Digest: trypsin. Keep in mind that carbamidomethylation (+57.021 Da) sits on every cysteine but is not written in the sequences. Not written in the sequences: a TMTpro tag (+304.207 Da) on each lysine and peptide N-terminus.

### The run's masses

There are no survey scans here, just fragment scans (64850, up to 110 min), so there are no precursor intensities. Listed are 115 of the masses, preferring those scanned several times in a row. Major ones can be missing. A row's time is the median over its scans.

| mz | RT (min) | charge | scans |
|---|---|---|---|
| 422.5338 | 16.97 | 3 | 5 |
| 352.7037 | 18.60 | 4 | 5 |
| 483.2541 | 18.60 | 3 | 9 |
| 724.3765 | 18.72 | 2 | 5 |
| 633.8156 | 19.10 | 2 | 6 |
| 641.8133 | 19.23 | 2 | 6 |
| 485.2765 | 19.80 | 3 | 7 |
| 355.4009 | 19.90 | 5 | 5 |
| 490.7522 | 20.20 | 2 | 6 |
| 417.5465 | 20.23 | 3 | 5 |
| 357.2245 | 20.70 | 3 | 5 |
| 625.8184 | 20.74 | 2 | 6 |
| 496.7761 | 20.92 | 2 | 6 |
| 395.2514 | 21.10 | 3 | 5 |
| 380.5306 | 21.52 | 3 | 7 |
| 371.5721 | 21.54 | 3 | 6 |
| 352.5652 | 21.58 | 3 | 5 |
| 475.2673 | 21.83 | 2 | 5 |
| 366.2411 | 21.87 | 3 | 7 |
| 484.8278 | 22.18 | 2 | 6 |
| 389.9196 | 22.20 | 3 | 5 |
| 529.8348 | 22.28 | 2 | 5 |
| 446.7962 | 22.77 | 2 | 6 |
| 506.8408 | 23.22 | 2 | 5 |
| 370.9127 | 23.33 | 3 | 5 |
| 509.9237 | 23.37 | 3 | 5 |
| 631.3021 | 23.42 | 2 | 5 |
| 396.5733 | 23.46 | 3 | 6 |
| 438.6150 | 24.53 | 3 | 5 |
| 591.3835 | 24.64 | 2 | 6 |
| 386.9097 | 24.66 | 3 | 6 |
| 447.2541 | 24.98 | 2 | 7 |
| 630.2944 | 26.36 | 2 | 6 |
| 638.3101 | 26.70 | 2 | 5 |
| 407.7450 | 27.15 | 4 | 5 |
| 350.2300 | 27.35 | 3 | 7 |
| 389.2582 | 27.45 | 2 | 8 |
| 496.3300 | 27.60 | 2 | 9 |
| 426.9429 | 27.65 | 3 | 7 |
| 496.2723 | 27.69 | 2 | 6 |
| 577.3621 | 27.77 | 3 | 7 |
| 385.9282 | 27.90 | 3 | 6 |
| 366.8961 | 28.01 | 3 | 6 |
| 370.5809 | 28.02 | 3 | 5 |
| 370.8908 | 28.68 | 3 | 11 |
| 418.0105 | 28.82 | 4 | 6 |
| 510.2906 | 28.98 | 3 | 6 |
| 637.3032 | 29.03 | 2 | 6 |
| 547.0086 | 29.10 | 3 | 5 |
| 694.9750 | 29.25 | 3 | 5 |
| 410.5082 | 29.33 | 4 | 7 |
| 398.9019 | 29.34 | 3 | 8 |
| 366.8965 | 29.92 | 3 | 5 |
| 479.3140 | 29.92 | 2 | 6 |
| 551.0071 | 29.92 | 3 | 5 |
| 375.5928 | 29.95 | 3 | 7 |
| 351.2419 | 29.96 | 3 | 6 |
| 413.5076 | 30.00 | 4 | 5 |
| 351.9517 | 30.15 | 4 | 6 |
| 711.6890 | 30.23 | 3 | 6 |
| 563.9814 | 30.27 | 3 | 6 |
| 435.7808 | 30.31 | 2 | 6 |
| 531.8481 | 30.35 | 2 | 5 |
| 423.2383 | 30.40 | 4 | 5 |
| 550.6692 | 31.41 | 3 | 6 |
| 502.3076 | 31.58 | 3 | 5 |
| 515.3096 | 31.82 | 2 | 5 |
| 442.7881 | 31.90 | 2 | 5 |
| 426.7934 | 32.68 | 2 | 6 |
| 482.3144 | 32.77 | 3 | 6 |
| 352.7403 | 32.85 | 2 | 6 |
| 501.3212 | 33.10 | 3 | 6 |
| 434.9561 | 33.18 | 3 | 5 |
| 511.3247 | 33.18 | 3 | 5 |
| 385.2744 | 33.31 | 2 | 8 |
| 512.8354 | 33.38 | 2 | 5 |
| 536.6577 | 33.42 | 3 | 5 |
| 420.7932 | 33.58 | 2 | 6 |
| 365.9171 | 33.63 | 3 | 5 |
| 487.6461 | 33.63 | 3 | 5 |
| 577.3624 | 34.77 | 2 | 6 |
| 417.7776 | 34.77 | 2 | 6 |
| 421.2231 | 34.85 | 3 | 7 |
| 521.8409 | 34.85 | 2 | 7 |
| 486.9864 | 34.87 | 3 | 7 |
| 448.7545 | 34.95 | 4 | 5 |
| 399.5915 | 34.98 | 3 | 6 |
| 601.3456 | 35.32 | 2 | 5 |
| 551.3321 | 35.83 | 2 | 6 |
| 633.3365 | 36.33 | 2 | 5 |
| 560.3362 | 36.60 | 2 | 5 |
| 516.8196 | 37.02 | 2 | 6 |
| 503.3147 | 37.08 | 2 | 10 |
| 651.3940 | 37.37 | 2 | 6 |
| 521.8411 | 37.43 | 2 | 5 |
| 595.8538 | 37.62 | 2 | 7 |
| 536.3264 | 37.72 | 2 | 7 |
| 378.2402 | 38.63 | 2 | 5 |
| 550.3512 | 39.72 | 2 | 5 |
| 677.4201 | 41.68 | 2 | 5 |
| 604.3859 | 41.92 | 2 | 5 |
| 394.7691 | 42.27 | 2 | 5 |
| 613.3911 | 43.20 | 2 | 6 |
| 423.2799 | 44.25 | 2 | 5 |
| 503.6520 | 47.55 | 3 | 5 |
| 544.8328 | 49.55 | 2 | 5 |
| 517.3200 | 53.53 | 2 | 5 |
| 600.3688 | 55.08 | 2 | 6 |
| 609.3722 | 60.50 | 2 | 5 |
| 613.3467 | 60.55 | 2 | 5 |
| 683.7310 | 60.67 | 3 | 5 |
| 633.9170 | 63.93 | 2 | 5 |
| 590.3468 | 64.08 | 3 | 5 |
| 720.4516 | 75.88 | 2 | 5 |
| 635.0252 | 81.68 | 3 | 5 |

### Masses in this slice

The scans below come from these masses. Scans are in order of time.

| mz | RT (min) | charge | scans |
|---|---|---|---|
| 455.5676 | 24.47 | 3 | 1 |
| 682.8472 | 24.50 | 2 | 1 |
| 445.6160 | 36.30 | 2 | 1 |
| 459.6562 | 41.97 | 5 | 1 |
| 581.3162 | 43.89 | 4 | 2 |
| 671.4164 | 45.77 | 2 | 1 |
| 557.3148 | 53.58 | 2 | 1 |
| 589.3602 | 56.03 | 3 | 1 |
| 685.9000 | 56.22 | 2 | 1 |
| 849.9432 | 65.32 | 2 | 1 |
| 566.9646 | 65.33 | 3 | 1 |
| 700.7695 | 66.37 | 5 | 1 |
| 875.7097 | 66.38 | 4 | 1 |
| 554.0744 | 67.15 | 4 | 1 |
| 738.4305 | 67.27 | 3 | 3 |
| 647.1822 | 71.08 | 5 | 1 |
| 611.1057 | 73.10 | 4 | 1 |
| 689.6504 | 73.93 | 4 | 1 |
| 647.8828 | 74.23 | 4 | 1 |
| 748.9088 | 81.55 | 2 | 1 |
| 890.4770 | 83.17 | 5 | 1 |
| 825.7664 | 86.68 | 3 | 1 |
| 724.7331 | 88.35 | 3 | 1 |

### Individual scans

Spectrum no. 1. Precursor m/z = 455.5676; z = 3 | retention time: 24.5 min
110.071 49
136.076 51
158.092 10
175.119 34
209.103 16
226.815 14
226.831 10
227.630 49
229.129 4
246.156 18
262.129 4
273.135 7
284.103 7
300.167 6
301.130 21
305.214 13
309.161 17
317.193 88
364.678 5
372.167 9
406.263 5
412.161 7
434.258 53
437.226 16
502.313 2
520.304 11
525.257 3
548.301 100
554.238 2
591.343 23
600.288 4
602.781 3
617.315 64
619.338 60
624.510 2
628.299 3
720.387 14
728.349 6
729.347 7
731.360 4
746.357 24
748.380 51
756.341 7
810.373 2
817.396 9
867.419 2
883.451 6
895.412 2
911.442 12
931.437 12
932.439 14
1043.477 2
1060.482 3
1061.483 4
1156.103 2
Annotation: 175.12 = y1+, 246.16 = y2+, 317.19 = y3+, 227.63 = y4++, 617.32 = y5+, 309.16 = y5++, 746.36 = y6+, 817.40 = y7+, 273.14 = y7+++, 931.44 = y8+, 434.26 = b1+, 548.30 = b2+, 619.34 = b3+, 748.38 = b4+, 911.44 = b5+, 158.09 = y1-NH3+, 229.13 = y2-NH3+, 300.17 = y3-NH3+, 437.23 = y4-NH3+, 600.29 = y5-NH3+, 728.35 = y6-H2O+, 364.68 = y6-H2O++, 731.36 = b4-NH3+, 406.26 = a1+, 520.30 = a2+, 591.34 = a3+, 720.39 = a4+, 883.45 = a5+, 209.10 = internal HA, 301.13 = internal YH, 372.17 = internal YHA, 110.07 = Imm-H, 136.08 = Imm-Y, 305.21 = intact tag, 932.44 = y8+ isotope
Match: ENAEYHAAR
ID confidence: 0.99

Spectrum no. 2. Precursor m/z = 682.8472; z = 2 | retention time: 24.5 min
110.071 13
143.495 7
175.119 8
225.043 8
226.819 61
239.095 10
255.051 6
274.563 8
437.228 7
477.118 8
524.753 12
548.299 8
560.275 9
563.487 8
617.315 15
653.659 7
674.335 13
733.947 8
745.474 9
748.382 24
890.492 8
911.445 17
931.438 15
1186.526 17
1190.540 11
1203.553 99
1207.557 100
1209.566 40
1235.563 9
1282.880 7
The same neutral mass as scan 1, in a different charge state and at about the same time. The peaks in common include that scan's b2+, b4+, b5+, y1+, y5+ and y8+.
Annotation: 175.12 = y1+, 617.32 = y5+, 931.44 = y8+, 548.30 = b2+, 748.38 = b4+, 911.45 = b5+, 524.75 = b6++, 560.28 = b7++, 437.23 = y4-NH3+, 674.34 = prec-NH3++, 110.07 = Imm-H
Match: ENAEYHAAR
ID confidence: 0.99

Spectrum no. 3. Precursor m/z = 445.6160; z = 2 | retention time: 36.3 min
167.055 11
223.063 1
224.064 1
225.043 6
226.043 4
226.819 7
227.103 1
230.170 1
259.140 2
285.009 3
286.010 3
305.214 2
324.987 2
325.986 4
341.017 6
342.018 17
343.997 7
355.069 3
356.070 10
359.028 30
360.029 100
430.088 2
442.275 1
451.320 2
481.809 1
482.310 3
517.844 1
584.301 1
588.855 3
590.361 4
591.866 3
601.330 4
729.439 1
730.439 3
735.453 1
Annotation: nothing assigned
Match: unknown

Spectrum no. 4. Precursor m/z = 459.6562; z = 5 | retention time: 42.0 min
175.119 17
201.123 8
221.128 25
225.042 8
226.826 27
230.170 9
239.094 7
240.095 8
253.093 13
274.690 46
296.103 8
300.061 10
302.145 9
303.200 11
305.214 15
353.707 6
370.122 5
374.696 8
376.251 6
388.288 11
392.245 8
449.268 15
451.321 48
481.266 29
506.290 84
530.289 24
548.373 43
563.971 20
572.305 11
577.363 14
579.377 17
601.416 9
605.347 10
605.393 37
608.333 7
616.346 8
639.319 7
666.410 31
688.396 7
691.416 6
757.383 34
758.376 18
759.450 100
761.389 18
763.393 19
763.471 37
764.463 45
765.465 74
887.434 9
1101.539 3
Annotation: 451.32 = y1+, 579.38 = y2+, 666.41 = y3+, 572.31 = y7++, 481.27 = y10+++, 530.29 = y11+++, 563.97 = y12+++, 392.25 = b1+, 449.27 = b2+, 506.29 = b3+, 688.40 = b5-H2O+, 616.35 = b10-NH3++, 305.21 = intact tag
Match: SGGVTFAARPQDHSQK
ID confidence: 0.99

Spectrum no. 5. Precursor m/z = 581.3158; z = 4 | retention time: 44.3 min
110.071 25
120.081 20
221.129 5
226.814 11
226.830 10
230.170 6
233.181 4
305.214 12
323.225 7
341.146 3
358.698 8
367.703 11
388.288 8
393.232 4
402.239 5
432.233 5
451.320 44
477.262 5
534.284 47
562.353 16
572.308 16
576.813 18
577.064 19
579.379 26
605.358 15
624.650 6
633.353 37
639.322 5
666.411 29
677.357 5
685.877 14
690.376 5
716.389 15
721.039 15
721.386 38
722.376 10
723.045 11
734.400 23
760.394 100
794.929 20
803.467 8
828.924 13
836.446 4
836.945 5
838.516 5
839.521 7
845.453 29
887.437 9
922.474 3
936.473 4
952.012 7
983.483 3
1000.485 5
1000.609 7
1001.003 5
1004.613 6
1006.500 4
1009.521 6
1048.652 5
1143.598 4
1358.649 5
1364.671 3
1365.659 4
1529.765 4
Compared with scan 4, this peptide measures about 27.99 Da heavier. The peaks in common include scan 4's y1+, y2+, y3+ and y7++. Moved by the same mass: scan 4's b2+ to 477.26, b3+ to 534.28.
Annotation: 451.32 = y1+, 579.38 = y2+, 666.41 = y3+, 803.47 = y4+, 402.24 = y4++, 1143.60 = y7+, 572.31 = y7++, 685.88 = y9++, 794.93 = y11++, 845.45 = y12++, 952.01 = y15++, 477.26 = b2+, 534.28 = b3+, 633.35 = b4+, 734.40 = b5+, 760.39 = b12++, 828.92 = b13++, 936.47 = b15++, 624.65 = b15+++, 562.35 = y2-NH3+, 393.23 = y4-H2O++, 677.36 = y9-NH3++, 836.45 = y12-H2O++, 836.95 = y12-NH3++, 716.39 = b5-H2O+, 605.36 = a4+, 576.81 = prec-H2O++++, 577.06 = prec-NH3++++, 341.15 = internal PQD, 110.07 = Imm-H, 120.08 = Imm-F, 305.21 = intact tag
Match: S(+27.99)GGVTFAARPQDHSQK
ID confidence: 0.90

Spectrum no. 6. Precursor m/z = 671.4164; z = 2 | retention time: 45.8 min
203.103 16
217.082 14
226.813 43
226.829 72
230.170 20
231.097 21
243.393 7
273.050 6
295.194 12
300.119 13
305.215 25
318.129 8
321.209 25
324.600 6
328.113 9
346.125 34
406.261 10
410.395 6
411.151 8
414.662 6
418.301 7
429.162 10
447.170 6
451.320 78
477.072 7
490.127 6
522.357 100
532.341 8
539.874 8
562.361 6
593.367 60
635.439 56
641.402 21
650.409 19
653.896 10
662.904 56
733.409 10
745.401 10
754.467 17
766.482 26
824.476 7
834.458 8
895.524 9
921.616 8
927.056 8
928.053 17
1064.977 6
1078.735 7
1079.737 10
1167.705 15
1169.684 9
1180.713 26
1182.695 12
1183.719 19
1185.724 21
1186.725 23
Annotation: nothing assigned
Match: not identified

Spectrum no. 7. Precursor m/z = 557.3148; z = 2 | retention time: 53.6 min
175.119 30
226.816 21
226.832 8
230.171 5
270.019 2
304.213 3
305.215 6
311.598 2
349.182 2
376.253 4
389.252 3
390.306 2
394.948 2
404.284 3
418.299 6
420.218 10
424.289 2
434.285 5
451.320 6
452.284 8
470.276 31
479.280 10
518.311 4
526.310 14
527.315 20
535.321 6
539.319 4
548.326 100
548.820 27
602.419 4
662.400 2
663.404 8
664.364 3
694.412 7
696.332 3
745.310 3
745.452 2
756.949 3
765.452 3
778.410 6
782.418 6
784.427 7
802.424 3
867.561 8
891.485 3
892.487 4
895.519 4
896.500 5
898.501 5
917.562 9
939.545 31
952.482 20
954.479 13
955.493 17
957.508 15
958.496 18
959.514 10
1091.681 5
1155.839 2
Annotation: nothing assigned
Match: none found

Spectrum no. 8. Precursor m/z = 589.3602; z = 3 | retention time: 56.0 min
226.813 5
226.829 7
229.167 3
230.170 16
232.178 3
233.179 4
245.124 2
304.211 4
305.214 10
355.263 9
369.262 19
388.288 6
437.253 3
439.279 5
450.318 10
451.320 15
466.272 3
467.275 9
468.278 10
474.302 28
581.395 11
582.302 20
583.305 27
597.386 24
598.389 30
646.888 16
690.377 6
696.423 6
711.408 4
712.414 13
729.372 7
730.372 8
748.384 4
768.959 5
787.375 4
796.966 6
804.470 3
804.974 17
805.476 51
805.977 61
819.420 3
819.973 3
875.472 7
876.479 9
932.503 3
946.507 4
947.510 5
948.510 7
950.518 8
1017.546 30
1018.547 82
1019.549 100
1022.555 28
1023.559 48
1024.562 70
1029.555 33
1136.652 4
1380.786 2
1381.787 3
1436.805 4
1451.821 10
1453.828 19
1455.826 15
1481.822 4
Annotation: 474.30 = y4+, 690.38 = y6+, 819.42 = y7+, 932.50 = y8+, 1029.56 = y9+, 369.26 = b1++, 646.89 = b6++, 696.42 = b7++, 245.12 = y2-NH3+, 305.21 = intact tag
Match: KPIETDVLSR
ID confidence: 0.90

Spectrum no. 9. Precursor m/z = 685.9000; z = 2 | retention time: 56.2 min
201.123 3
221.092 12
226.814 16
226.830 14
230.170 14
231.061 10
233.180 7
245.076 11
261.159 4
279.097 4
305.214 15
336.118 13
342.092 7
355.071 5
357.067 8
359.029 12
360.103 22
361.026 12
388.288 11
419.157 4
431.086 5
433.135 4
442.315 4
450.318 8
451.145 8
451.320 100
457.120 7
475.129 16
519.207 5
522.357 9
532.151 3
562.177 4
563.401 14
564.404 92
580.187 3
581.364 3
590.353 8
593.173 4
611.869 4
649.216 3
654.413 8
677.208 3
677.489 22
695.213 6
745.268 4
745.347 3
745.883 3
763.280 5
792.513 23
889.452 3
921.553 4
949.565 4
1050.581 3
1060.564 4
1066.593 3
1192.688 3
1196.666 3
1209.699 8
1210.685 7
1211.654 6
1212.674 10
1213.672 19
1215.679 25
Annotation: nothing assigned
Match: no reliable match

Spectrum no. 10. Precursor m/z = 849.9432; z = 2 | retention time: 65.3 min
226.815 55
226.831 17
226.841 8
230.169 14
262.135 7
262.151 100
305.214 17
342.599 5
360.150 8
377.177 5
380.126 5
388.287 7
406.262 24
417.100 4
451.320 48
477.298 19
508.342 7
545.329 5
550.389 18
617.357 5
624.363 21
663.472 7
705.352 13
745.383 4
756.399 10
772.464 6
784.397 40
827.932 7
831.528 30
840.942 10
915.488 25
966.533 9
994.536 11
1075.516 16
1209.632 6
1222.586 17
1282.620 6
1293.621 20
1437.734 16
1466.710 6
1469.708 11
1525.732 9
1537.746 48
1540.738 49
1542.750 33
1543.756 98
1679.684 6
Annotation: 262.15 = y2+, 377.18 = y3+, 705.35 = y6+, 915.49 = y8+, 1075.52 = y9+, 1222.59 = y10+, 1293.62 = y11+, 406.26 = b1+, 477.30 = b2+, 624.36 = b3+, 784.40 = b4+, 994.54 = b6+, 1209.63 = b8+, 1437.73 = b10+, 360.15 = y3-NH3+, 756.40 = a4+, 966.53 = a6+, 840.94 = prec-H2O++, 305.21 = intact tag
Match: TAFCPISQIDSR
ID confidence: 0.99

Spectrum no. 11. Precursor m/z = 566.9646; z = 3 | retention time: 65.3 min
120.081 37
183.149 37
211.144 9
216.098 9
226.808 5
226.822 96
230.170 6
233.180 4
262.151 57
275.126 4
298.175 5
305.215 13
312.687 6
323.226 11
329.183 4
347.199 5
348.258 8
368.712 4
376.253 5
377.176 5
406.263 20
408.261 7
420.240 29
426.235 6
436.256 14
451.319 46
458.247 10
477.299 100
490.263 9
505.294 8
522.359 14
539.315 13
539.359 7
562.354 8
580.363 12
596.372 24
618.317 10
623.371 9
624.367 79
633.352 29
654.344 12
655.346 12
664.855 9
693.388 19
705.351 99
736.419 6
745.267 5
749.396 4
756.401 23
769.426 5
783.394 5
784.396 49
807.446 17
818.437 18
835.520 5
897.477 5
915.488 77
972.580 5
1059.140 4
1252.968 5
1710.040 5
The same neutral mass as scan 10, at another charge and at about the same time. The peaks in common include that scan's b1+, b2+, b3+, b4+, y2+, y3+, y6+ and y8+.
Annotation: 262.15 = y2+, 377.18 = y3+, 490.26 = y4+, 618.32 = y5+, 705.35 = y6+, 818.44 = y7+, 915.49 = y8+, 458.25 = y8++, 406.26 = b1+, 477.30 = b2+, 624.37 = b3+, 784.40 = b4+, 897.48 = y8-H2O+, 596.37 = a3+, 756.40 = a4+, 183.15 = internal PI-CO, 211.14 = internal PI, 216.10 = internal SQ, 298.18 = internal PIS, 329.18 = internal ISQ, 426.24 = internal PISQ, 539.32 = internal PISQI, 654.34 = internal PISQID, 120.08 = Imm-F, 305.22 = intact tag
Match: TAFCPISQIDSR
ID confidence: 0.99

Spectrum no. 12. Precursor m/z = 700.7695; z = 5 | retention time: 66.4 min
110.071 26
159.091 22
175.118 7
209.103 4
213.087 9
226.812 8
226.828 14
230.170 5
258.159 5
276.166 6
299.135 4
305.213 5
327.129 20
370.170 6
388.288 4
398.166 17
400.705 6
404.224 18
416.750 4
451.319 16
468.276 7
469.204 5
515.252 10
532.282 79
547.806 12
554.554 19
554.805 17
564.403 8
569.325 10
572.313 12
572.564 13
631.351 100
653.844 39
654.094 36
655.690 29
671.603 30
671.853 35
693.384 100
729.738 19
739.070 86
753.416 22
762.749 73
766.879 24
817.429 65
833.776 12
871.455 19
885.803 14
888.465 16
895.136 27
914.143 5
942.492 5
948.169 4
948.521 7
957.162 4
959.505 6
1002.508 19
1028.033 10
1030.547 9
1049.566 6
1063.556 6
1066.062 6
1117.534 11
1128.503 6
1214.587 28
Annotation: 175.12 = y1+, 276.17 = y2+, 404.22 = y3+, 532.28 = y4+, 631.35 = y5+, 817.43 = y6+, 888.47 = y7+, 1002.51 = y8+, 1117.53 = y9+, 1214.59 = y10+, 468.28 = b1+, 569.33 = b2+, 766.88 = b10++, 655.69 = b11+++, 693.38 = b12+++, 739.07 = b13+++, 762.75 = b14+++, 871.46 = b17+++, 895.14 = b18+++, 957.16 = b19+++, 515.25 = y4-NH3+, 400.71 = y6-NH3++, 209.10 = internal HA, 213.09 = internal PD, 327.13 = internal PDN, 398.17 = internal APDN, 110.07 = Imm-H, 159.09 = Imm-W, 305.21 = intact tag
Match: YTITFSRDEDKLHAPDNAWVQQTR
ID confidence: 0.99

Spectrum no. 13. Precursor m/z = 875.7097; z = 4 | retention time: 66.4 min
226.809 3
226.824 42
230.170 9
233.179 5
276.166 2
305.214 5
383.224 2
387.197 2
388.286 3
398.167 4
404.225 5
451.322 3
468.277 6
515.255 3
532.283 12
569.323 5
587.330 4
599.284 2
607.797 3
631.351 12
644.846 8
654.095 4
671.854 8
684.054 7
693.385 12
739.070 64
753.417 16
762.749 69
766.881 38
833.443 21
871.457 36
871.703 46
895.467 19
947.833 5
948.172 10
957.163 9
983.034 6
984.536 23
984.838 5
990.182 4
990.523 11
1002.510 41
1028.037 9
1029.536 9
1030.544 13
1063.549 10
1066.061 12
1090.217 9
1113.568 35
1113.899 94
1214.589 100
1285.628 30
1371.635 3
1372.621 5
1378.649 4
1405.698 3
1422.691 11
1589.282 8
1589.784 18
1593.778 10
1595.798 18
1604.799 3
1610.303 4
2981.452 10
The same neutral mass as scan 12, at another charge and at about the same time. Shared peaks include scan 12's b17+++, b19+++, y2+, y3+, y4+, y5+, y8+ and y10+.
Annotation: 276.17 = y2+, 404.23 = y3+, 532.28 = y4+, 631.35 = y5+, 1002.51 = y8+, 1214.59 = y10+, 607.80 = y10++, 1285.63 = y11+, 1422.69 = y12+, 984.54 = y14++, 468.28 = b1+, 569.32 = b2+, 587.33 = b7++, 644.85 = b8++, 766.88 = b10++, 983.03 = b11++, 693.39 = b12+++, 739.07 = b13+++, 762.75 = b14+++, 833.44 = b16+++, 871.46 = b17+++, 957.16 = b19+++, 990.18 = b20+++, 387.20 = y3-NH3+, 515.26 = y4-NH3+, 599.28 = y10-NH3++, 398.17 = internal APDN, 305.21 = intact tag, 990.52 = b20+++ isotope
Match: YTITFSRDEDKLHAPDNAWVQQTR
ID confidence: 0.99

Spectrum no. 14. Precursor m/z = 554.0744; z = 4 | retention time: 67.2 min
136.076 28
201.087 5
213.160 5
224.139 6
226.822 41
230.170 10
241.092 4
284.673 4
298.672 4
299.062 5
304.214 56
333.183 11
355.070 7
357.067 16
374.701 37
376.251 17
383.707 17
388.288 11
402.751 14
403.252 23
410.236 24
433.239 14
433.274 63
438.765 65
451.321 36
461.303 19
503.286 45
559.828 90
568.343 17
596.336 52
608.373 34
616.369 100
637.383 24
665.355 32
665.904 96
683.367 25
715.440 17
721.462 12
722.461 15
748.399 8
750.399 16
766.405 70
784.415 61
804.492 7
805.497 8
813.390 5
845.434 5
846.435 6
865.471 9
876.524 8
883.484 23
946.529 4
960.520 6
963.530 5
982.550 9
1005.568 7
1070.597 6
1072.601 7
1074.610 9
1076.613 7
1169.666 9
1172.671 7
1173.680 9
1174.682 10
Annotation: 304.21 = y2++, 876.52 = y5+, 438.77 = y5++, 1005.57 = y6+, 503.29 = y6++, 559.83 = y7++, 616.37 = y8++, 665.90 = y9++, 715.44 = y10++, 376.25 = b1+, 433.27 = b2+, 596.34 = b3+, 683.37 = b4+, 784.42 = b5+, 883.48 = b6+, 982.55 = b7+, 665.36 = b4-H2O+, 766.41 = b5-H2O+, 865.47 = b6-H2O+, 568.34 = a3+, 213.16 = internal VL, 136.08 = Imm-Y
Match: AGYSTVVLIEGPDKR
ID confidence: 0.99

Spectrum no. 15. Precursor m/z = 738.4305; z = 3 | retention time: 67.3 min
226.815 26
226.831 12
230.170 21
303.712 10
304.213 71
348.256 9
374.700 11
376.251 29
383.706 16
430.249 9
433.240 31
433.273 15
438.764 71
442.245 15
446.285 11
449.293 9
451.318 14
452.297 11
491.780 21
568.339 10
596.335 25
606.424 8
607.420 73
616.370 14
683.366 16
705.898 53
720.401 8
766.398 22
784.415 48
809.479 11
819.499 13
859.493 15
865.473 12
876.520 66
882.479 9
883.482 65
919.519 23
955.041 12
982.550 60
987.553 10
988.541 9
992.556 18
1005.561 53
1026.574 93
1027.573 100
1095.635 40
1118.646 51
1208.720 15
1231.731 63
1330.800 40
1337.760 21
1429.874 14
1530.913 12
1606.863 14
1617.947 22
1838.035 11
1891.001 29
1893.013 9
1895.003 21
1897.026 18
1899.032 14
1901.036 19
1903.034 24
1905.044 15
The same neutral mass as scan 14, at another charge and at about the same time. Recurring here: that scan's b5+, b6+, b7+, y2++, y5+, y5++, y6+ and y8++.
Annotation: 607.42 = y2+, 304.21 = y2++, 819.50 = y4+, 876.52 = y5+, 438.76 = y5++, 1005.56 = y6+, 1118.65 = y7+, 1231.73 = y8+, 616.37 = y8++, 1330.80 = y9+, 1429.87 = y10+, 1530.91 = y11+, 1617.95 = y12+, 809.48 = y12++, 1838.04 = y14+, 919.52 = y14++, 376.25 = b1+, 433.27 = b2+, 596.34 = b3+, 683.37 = b4+, 784.42 = b5+, 883.48 = b6+, 982.55 = b7+, 1095.64 = b8+, 1208.72 = b9+, 1337.76 = b10+, 1606.86 = b13+, 859.49 = y5-NH3+, 430.25 = y5-NH3++, 987.55 = y6-H2O+, 988.54 = y6-NH3+, 766.40 = b5-H2O+, 865.47 = b6-H2O+, 348.26 = a1+, 568.34 = a3+
Match: AGYSTVVLIEGPDKR
ID confidence: 0.99

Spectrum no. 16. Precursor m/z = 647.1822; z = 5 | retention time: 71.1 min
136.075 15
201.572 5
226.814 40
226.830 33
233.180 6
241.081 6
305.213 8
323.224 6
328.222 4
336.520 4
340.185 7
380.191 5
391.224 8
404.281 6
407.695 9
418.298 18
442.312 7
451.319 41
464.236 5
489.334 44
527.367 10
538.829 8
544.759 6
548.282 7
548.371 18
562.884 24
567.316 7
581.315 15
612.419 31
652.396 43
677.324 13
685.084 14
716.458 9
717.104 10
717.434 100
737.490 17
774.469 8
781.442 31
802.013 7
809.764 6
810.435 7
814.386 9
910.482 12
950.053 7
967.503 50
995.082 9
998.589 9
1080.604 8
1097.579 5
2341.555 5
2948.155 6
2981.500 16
Annotation: 451.32 = y1+, 442.31 = y2++, 527.37 = y4++, 562.88 = y5++, 612.42 = y6++, 737.49 = y8++, 802.01 = y9++, 685.08 = y13+++, 717.43 = y14+++, 418.30 = b1+, 489.33 = b2+, 652.40 = b3+, 781.44 = b4+, 910.48 = b5+, 967.50 = b6+, 340.19 = internal PLE, 380.19 = internal EHI, 548.28 = internal PLEAH, 677.32 = internal PLEAHE, 136.08 = Imm-Y, 305.21 = intact tag
Match: IAYEEGLPLEAHEHIVAAVKK isolated at M+2
ID confidence: 0.99

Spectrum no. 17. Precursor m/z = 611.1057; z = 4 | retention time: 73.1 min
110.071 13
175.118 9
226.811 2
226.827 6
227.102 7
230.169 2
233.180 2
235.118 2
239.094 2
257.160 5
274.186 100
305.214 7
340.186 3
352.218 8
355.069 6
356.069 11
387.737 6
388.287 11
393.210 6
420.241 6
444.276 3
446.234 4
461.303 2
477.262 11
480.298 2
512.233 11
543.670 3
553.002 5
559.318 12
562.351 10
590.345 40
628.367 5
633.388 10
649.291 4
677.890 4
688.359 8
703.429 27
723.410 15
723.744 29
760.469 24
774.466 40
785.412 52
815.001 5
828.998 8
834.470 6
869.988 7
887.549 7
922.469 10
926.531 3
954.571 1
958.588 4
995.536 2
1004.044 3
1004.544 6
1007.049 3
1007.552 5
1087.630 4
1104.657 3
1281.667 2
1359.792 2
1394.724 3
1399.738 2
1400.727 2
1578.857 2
Annotation: 175.12 = y1+, 274.19 = y2+, 446.23 = y4+, 559.32 = y5+, 688.36 = y6+, 785.41 = y7+, 393.21 = y7++, 922.47 = y8+, 677.89 = y9++, 834.47 = y12++, 869.99 = y13++, 926.53 = y14++, 420.24 = b1+, 477.26 = b2+, 590.35 = b3+, 703.43 = b4+, 774.47 = b5+, 887.55 = b6+, 958.59 = b7+, 1087.63 = b8+, 760.47 = b9++, 829.00 = b10++, 553.00 = b10+++, 628.37 = b12+++, 723.41 = b15+++, 257.16 = y2-NH3+, 562.35 = a3+, 227.10 = internal PE, 235.12 = internal HP, 340.19 = internal PEI, 512.23 = internal PEIGD, 633.39 = internal AEK, 110.07 = Imm-H, 305.21 = intact tag, 723.74 = b15+++ isotope
Match: DGLLAIAEKHPEIGDVR
ID confidence: 0.99

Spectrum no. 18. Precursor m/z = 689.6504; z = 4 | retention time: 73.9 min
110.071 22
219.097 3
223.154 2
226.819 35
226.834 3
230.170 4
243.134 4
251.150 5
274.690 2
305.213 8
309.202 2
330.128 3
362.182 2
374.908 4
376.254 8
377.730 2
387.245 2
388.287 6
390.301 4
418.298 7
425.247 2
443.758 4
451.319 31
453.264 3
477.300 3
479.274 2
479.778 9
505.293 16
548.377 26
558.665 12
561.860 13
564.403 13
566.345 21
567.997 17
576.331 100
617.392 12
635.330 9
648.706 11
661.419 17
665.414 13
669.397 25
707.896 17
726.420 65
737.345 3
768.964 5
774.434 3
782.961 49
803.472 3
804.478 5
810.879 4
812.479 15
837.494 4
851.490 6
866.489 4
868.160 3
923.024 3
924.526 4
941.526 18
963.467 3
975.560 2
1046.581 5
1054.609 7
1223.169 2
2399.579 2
Annotation: 451.32 = y1+, 566.35 = y2+, 665.41 = y3+, 812.48 = y4+, 941.53 = y5+, 1054.61 = y6+, 418.30 = b1+, 561.86 = b5++, 726.42 = b8++, 782.96 = b9++, 851.49 = b10++, 568.00 = b10+++, 648.71 = b12+++, 390.30 = a1+, 223.15 = internal LH-CO, 243.13 = internal IE, 251.15 = internal LH, 330.13 = internal VDD, 110.07 = Imm-H, 305.21 = intact tag
Match: LSGQKVDDLHIEFVDK
ID confidence: 0.99

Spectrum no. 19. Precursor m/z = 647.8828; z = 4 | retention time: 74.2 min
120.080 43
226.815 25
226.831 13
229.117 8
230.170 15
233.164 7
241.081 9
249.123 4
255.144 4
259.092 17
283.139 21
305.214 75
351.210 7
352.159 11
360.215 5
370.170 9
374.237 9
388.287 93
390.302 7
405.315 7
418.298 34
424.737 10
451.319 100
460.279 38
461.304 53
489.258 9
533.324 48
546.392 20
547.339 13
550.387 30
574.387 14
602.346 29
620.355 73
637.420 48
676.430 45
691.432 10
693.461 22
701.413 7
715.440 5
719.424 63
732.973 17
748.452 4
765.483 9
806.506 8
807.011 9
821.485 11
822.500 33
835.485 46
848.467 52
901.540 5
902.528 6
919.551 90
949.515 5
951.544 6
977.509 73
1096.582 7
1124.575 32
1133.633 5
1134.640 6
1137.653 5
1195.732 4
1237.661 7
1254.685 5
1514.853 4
Annotation: 451.32 = y1+, 550.39 = y2+, 637.42 = y3+, 765.48 = y4+, 822.50 = y5+, 919.55 = y6+, 460.28 = y6++, 676.43 = y7++, 732.97 = y8++, 806.51 = y9++, 418.30 = b1+, 533.32 = b2+, 620.36 = b3+, 719.42 = b4+, 848.47 = b5+, 977.51 = b6+, 1124.58 = b7+, 1237.66 = b8+, 835.49 = b9++, 748.45 = y4-NH3+, 374.24 = y4-H2O++, 901.54 = y6-H2O+, 902.53 = y6-NH3+, 602.35 = b3-H2O+, 701.41 = b4-H2O+, 390.30 = a1+, 691.43 = a4+, 949.52 = a6+, 1096.58 = a7+, 229.12 = internal VE, 241.08 = internal EE-H2O, 259.09 = internal EE, 283.14 = internal PGQ, 370.17 = internal PGQS, 546.39 = internal IK, 693.46 = internal FIK, 715.44 = internal KPGQ, 120.08 = Imm-F, 305.21 = intact tag, 807.01 = y9++ isotope
Match: IN(+0.98)SVEEFIKPGQSVK
ID confidence: 0.99

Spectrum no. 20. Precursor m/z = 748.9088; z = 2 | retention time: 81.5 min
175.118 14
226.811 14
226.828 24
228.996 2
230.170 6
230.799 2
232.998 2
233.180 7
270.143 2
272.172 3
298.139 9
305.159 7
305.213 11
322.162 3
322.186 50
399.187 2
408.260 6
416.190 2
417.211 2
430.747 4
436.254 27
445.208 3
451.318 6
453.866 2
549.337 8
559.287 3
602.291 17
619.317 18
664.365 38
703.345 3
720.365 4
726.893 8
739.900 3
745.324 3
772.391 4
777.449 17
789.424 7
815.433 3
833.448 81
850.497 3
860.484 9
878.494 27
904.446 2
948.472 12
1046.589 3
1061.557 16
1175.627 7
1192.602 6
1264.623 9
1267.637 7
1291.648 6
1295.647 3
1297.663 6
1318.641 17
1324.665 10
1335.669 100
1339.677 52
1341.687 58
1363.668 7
Annotation: 175.12 = y1+, 322.19 = y2+, 619.32 = y5+, 720.37 = y6+, 833.45 = y7+, 948.47 = y8+, 1061.56 = y9+, 436.25 = b1+, 549.34 = b2+, 664.37 = b3+, 777.45 = b4+, 878.49 = b5+, 1046.59 = b7+, 1175.63 = b8+, 305.16 = y2-NH3+, 602.29 = y5-NH3+, 703.35 = y6-NH3+, 815.43 = y7-H2O+, 860.48 = b5-H2O+, 408.26 = a1+, 850.50 = a5+, 739.90 = prec-H2O++, 270.14 = internal TPA, 298.14 = internal PAE, 399.19 = internal TPAE, 445.21 = internal PAEF, 305.21 = intact tag
Match: MLDLTPAEFR
ID confidence: 0.99

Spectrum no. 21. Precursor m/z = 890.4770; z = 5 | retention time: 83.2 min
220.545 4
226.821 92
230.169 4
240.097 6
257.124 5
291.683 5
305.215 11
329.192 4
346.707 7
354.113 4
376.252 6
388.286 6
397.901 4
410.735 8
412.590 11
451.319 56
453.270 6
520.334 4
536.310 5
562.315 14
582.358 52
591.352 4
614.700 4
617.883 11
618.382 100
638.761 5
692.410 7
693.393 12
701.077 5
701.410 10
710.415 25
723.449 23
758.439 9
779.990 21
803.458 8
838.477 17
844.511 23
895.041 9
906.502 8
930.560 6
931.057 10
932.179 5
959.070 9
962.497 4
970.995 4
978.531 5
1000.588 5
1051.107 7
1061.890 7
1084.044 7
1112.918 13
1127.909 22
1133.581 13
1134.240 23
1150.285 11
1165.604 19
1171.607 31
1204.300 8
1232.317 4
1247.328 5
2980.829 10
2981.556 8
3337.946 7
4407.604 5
Annotation: 451.32 = y1+, 582.36 = y2+, 291.68 = y2++, 710.42 = y3+, 838.48 = y4+, 376.25 = b1+, 562.32 = b3+, 803.46 = b5+, 618.38 = b6++, 723.45 = b8++, 779.99 = b9++, 844.51 = b10++, 895.04 = b11++, 930.56 = b12++, 959.07 = b13++, 1133.58 = b26+++, 1204.30 = b28+++, 692.41 = y3-H2O+, 693.39 = y3-NH3+, 1000.59 = b14-H2O++, 1051.11 = b15-H2O++, 257.12 = internal QQ, 453.27 = internal PLIE, 305.22 = intact tag, 931.06 = b12++ isotope
Match: AADIQKPLIETAGTTVGSM(+15.99)TDDRWDTLVQQMK
ID confidence: 0.90

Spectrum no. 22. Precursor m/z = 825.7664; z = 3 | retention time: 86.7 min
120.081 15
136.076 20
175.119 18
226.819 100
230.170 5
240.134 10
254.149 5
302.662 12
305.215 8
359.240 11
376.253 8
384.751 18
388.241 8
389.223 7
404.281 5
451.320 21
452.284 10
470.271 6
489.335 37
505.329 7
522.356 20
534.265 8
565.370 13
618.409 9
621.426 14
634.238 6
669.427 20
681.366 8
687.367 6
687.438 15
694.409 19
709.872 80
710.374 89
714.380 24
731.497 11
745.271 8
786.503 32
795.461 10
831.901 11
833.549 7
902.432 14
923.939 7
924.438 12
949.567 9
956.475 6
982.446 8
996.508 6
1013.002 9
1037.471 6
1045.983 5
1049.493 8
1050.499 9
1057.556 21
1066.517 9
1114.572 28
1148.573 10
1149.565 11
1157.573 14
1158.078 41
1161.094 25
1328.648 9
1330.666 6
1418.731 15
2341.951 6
Annotation: 175.12 = y1+, 388.24 = y3+, 302.66 = y5++, 1066.52 = y9+, 681.37 = y12++, 1418.73 = y13+, 709.87 = y13++, 452.28 = b1+, 565.37 = b2+, 694.41 = b3+, 795.46 = b4+, 1057.56 = b6+, 1114.57 = b7+, 902.43 = y8-NH3+, 1049.49 = y9-NH3+, 1148.57 = y10-NH3+, 831.90 = y15-H2O++, 254.15 = internal GPV, 120.08 = Imm-F, 305.22 = intact tag, 710.37 = y13++ isotope, 1050.50 = y9-NH3+ isotope
Match: FLETFDGPVVFSVESEGRR
ID confidence: 0.99

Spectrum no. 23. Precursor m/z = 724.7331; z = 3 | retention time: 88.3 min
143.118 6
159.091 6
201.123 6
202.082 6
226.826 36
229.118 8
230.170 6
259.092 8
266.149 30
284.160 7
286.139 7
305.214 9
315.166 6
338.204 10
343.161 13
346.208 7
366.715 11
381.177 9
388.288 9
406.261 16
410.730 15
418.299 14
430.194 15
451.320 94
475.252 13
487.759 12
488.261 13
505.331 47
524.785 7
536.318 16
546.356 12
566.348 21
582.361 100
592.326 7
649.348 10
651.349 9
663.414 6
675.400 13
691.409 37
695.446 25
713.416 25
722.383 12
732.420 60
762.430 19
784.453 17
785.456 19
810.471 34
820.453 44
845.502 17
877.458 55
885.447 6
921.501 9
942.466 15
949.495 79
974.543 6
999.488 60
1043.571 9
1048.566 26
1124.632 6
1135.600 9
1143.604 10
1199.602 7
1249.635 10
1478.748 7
Annotation: 451.32 = y1+, 582.36 = y2+, 695.45 = y3+, 810.47 = y4+, 1124.63 = y8+, 406.26 = b1+, 505.33 = b2+, 691.41 = b3+, 820.45 = b4+, 949.50 = b5+, 1048.57 = b6+, 1135.60 = b7+, 1249.64 = b9+, 663.41 = a3+, 921.50 = a5+, 201.12 = internal EV-CO, 202.08 = internal SGG, 229.12 = internal EV, 259.09 = internal EE, 286.14 = internal GLD, 315.17 = internal SGGL, 343.16 = internal GGLD, 159.09 = Imm-W, 305.21 = intact tag
Match: TVWEEVSGGLDIMK
ID confidence: 0.99
Probably co-isolated: IQEGIESLGGYADIFTR, charge 3, m/z 725.05; its peaks: 536.32 = y4+, 546.36 = b2+, 651.35 = y5+, 675.40 = b3+, 722.38 = y6+, 732.42 = b4+, 845.50 = b5+, 885.45 = y7+, 942.47 = y8+, 974.54 = b6+, 999.49 = y9+, 1199.60 = y11+

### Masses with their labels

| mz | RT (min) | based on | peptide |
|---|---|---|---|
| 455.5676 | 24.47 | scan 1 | ENAEYHAAR |
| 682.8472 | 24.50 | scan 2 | ENAEYHAAR |
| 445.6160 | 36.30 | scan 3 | unknown |
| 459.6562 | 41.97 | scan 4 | SGGVTFAARPQDHSQK |
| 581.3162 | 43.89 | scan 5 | S(+27.99)GGVTFAARPQDHSQK |
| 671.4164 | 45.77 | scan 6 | unknown |
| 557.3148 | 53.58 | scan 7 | unknown |
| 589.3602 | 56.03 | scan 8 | KPIETDVLSR |
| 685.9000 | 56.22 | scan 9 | unknown |
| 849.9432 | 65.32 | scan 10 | TAFCPISQIDSR |
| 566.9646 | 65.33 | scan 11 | TAFCPISQIDSR |
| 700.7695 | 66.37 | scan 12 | YTITFSRDEDKLHAPDNAWVQQTR |
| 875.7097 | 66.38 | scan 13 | YTITFSRDEDKLHAPDNAWVQQTR |
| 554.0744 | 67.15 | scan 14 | AGYSTVVLIEGPDKR |
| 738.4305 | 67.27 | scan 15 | AGYSTVVLIEGPDKR |
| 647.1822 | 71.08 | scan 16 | IAYEEGLPLEAHEHIVAAVKK isolated at M+2 |
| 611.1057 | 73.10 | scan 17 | DGLLAIAEKHPEIGDVR |
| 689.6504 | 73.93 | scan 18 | LSGQKVDDLHIEFVDK |
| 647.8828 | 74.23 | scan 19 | IN(+0.98)SVEEFIKPGQSVK |
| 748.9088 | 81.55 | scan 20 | MLDLTPAEFR |
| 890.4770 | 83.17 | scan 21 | AADIQKPLIETAGTTVGSM(+15.99)TDDRWDTLVQQMK |
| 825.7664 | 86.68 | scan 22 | FLETFDGPVVFSVESEGRR |
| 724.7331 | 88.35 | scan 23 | TVWEEVSGGLDIMK |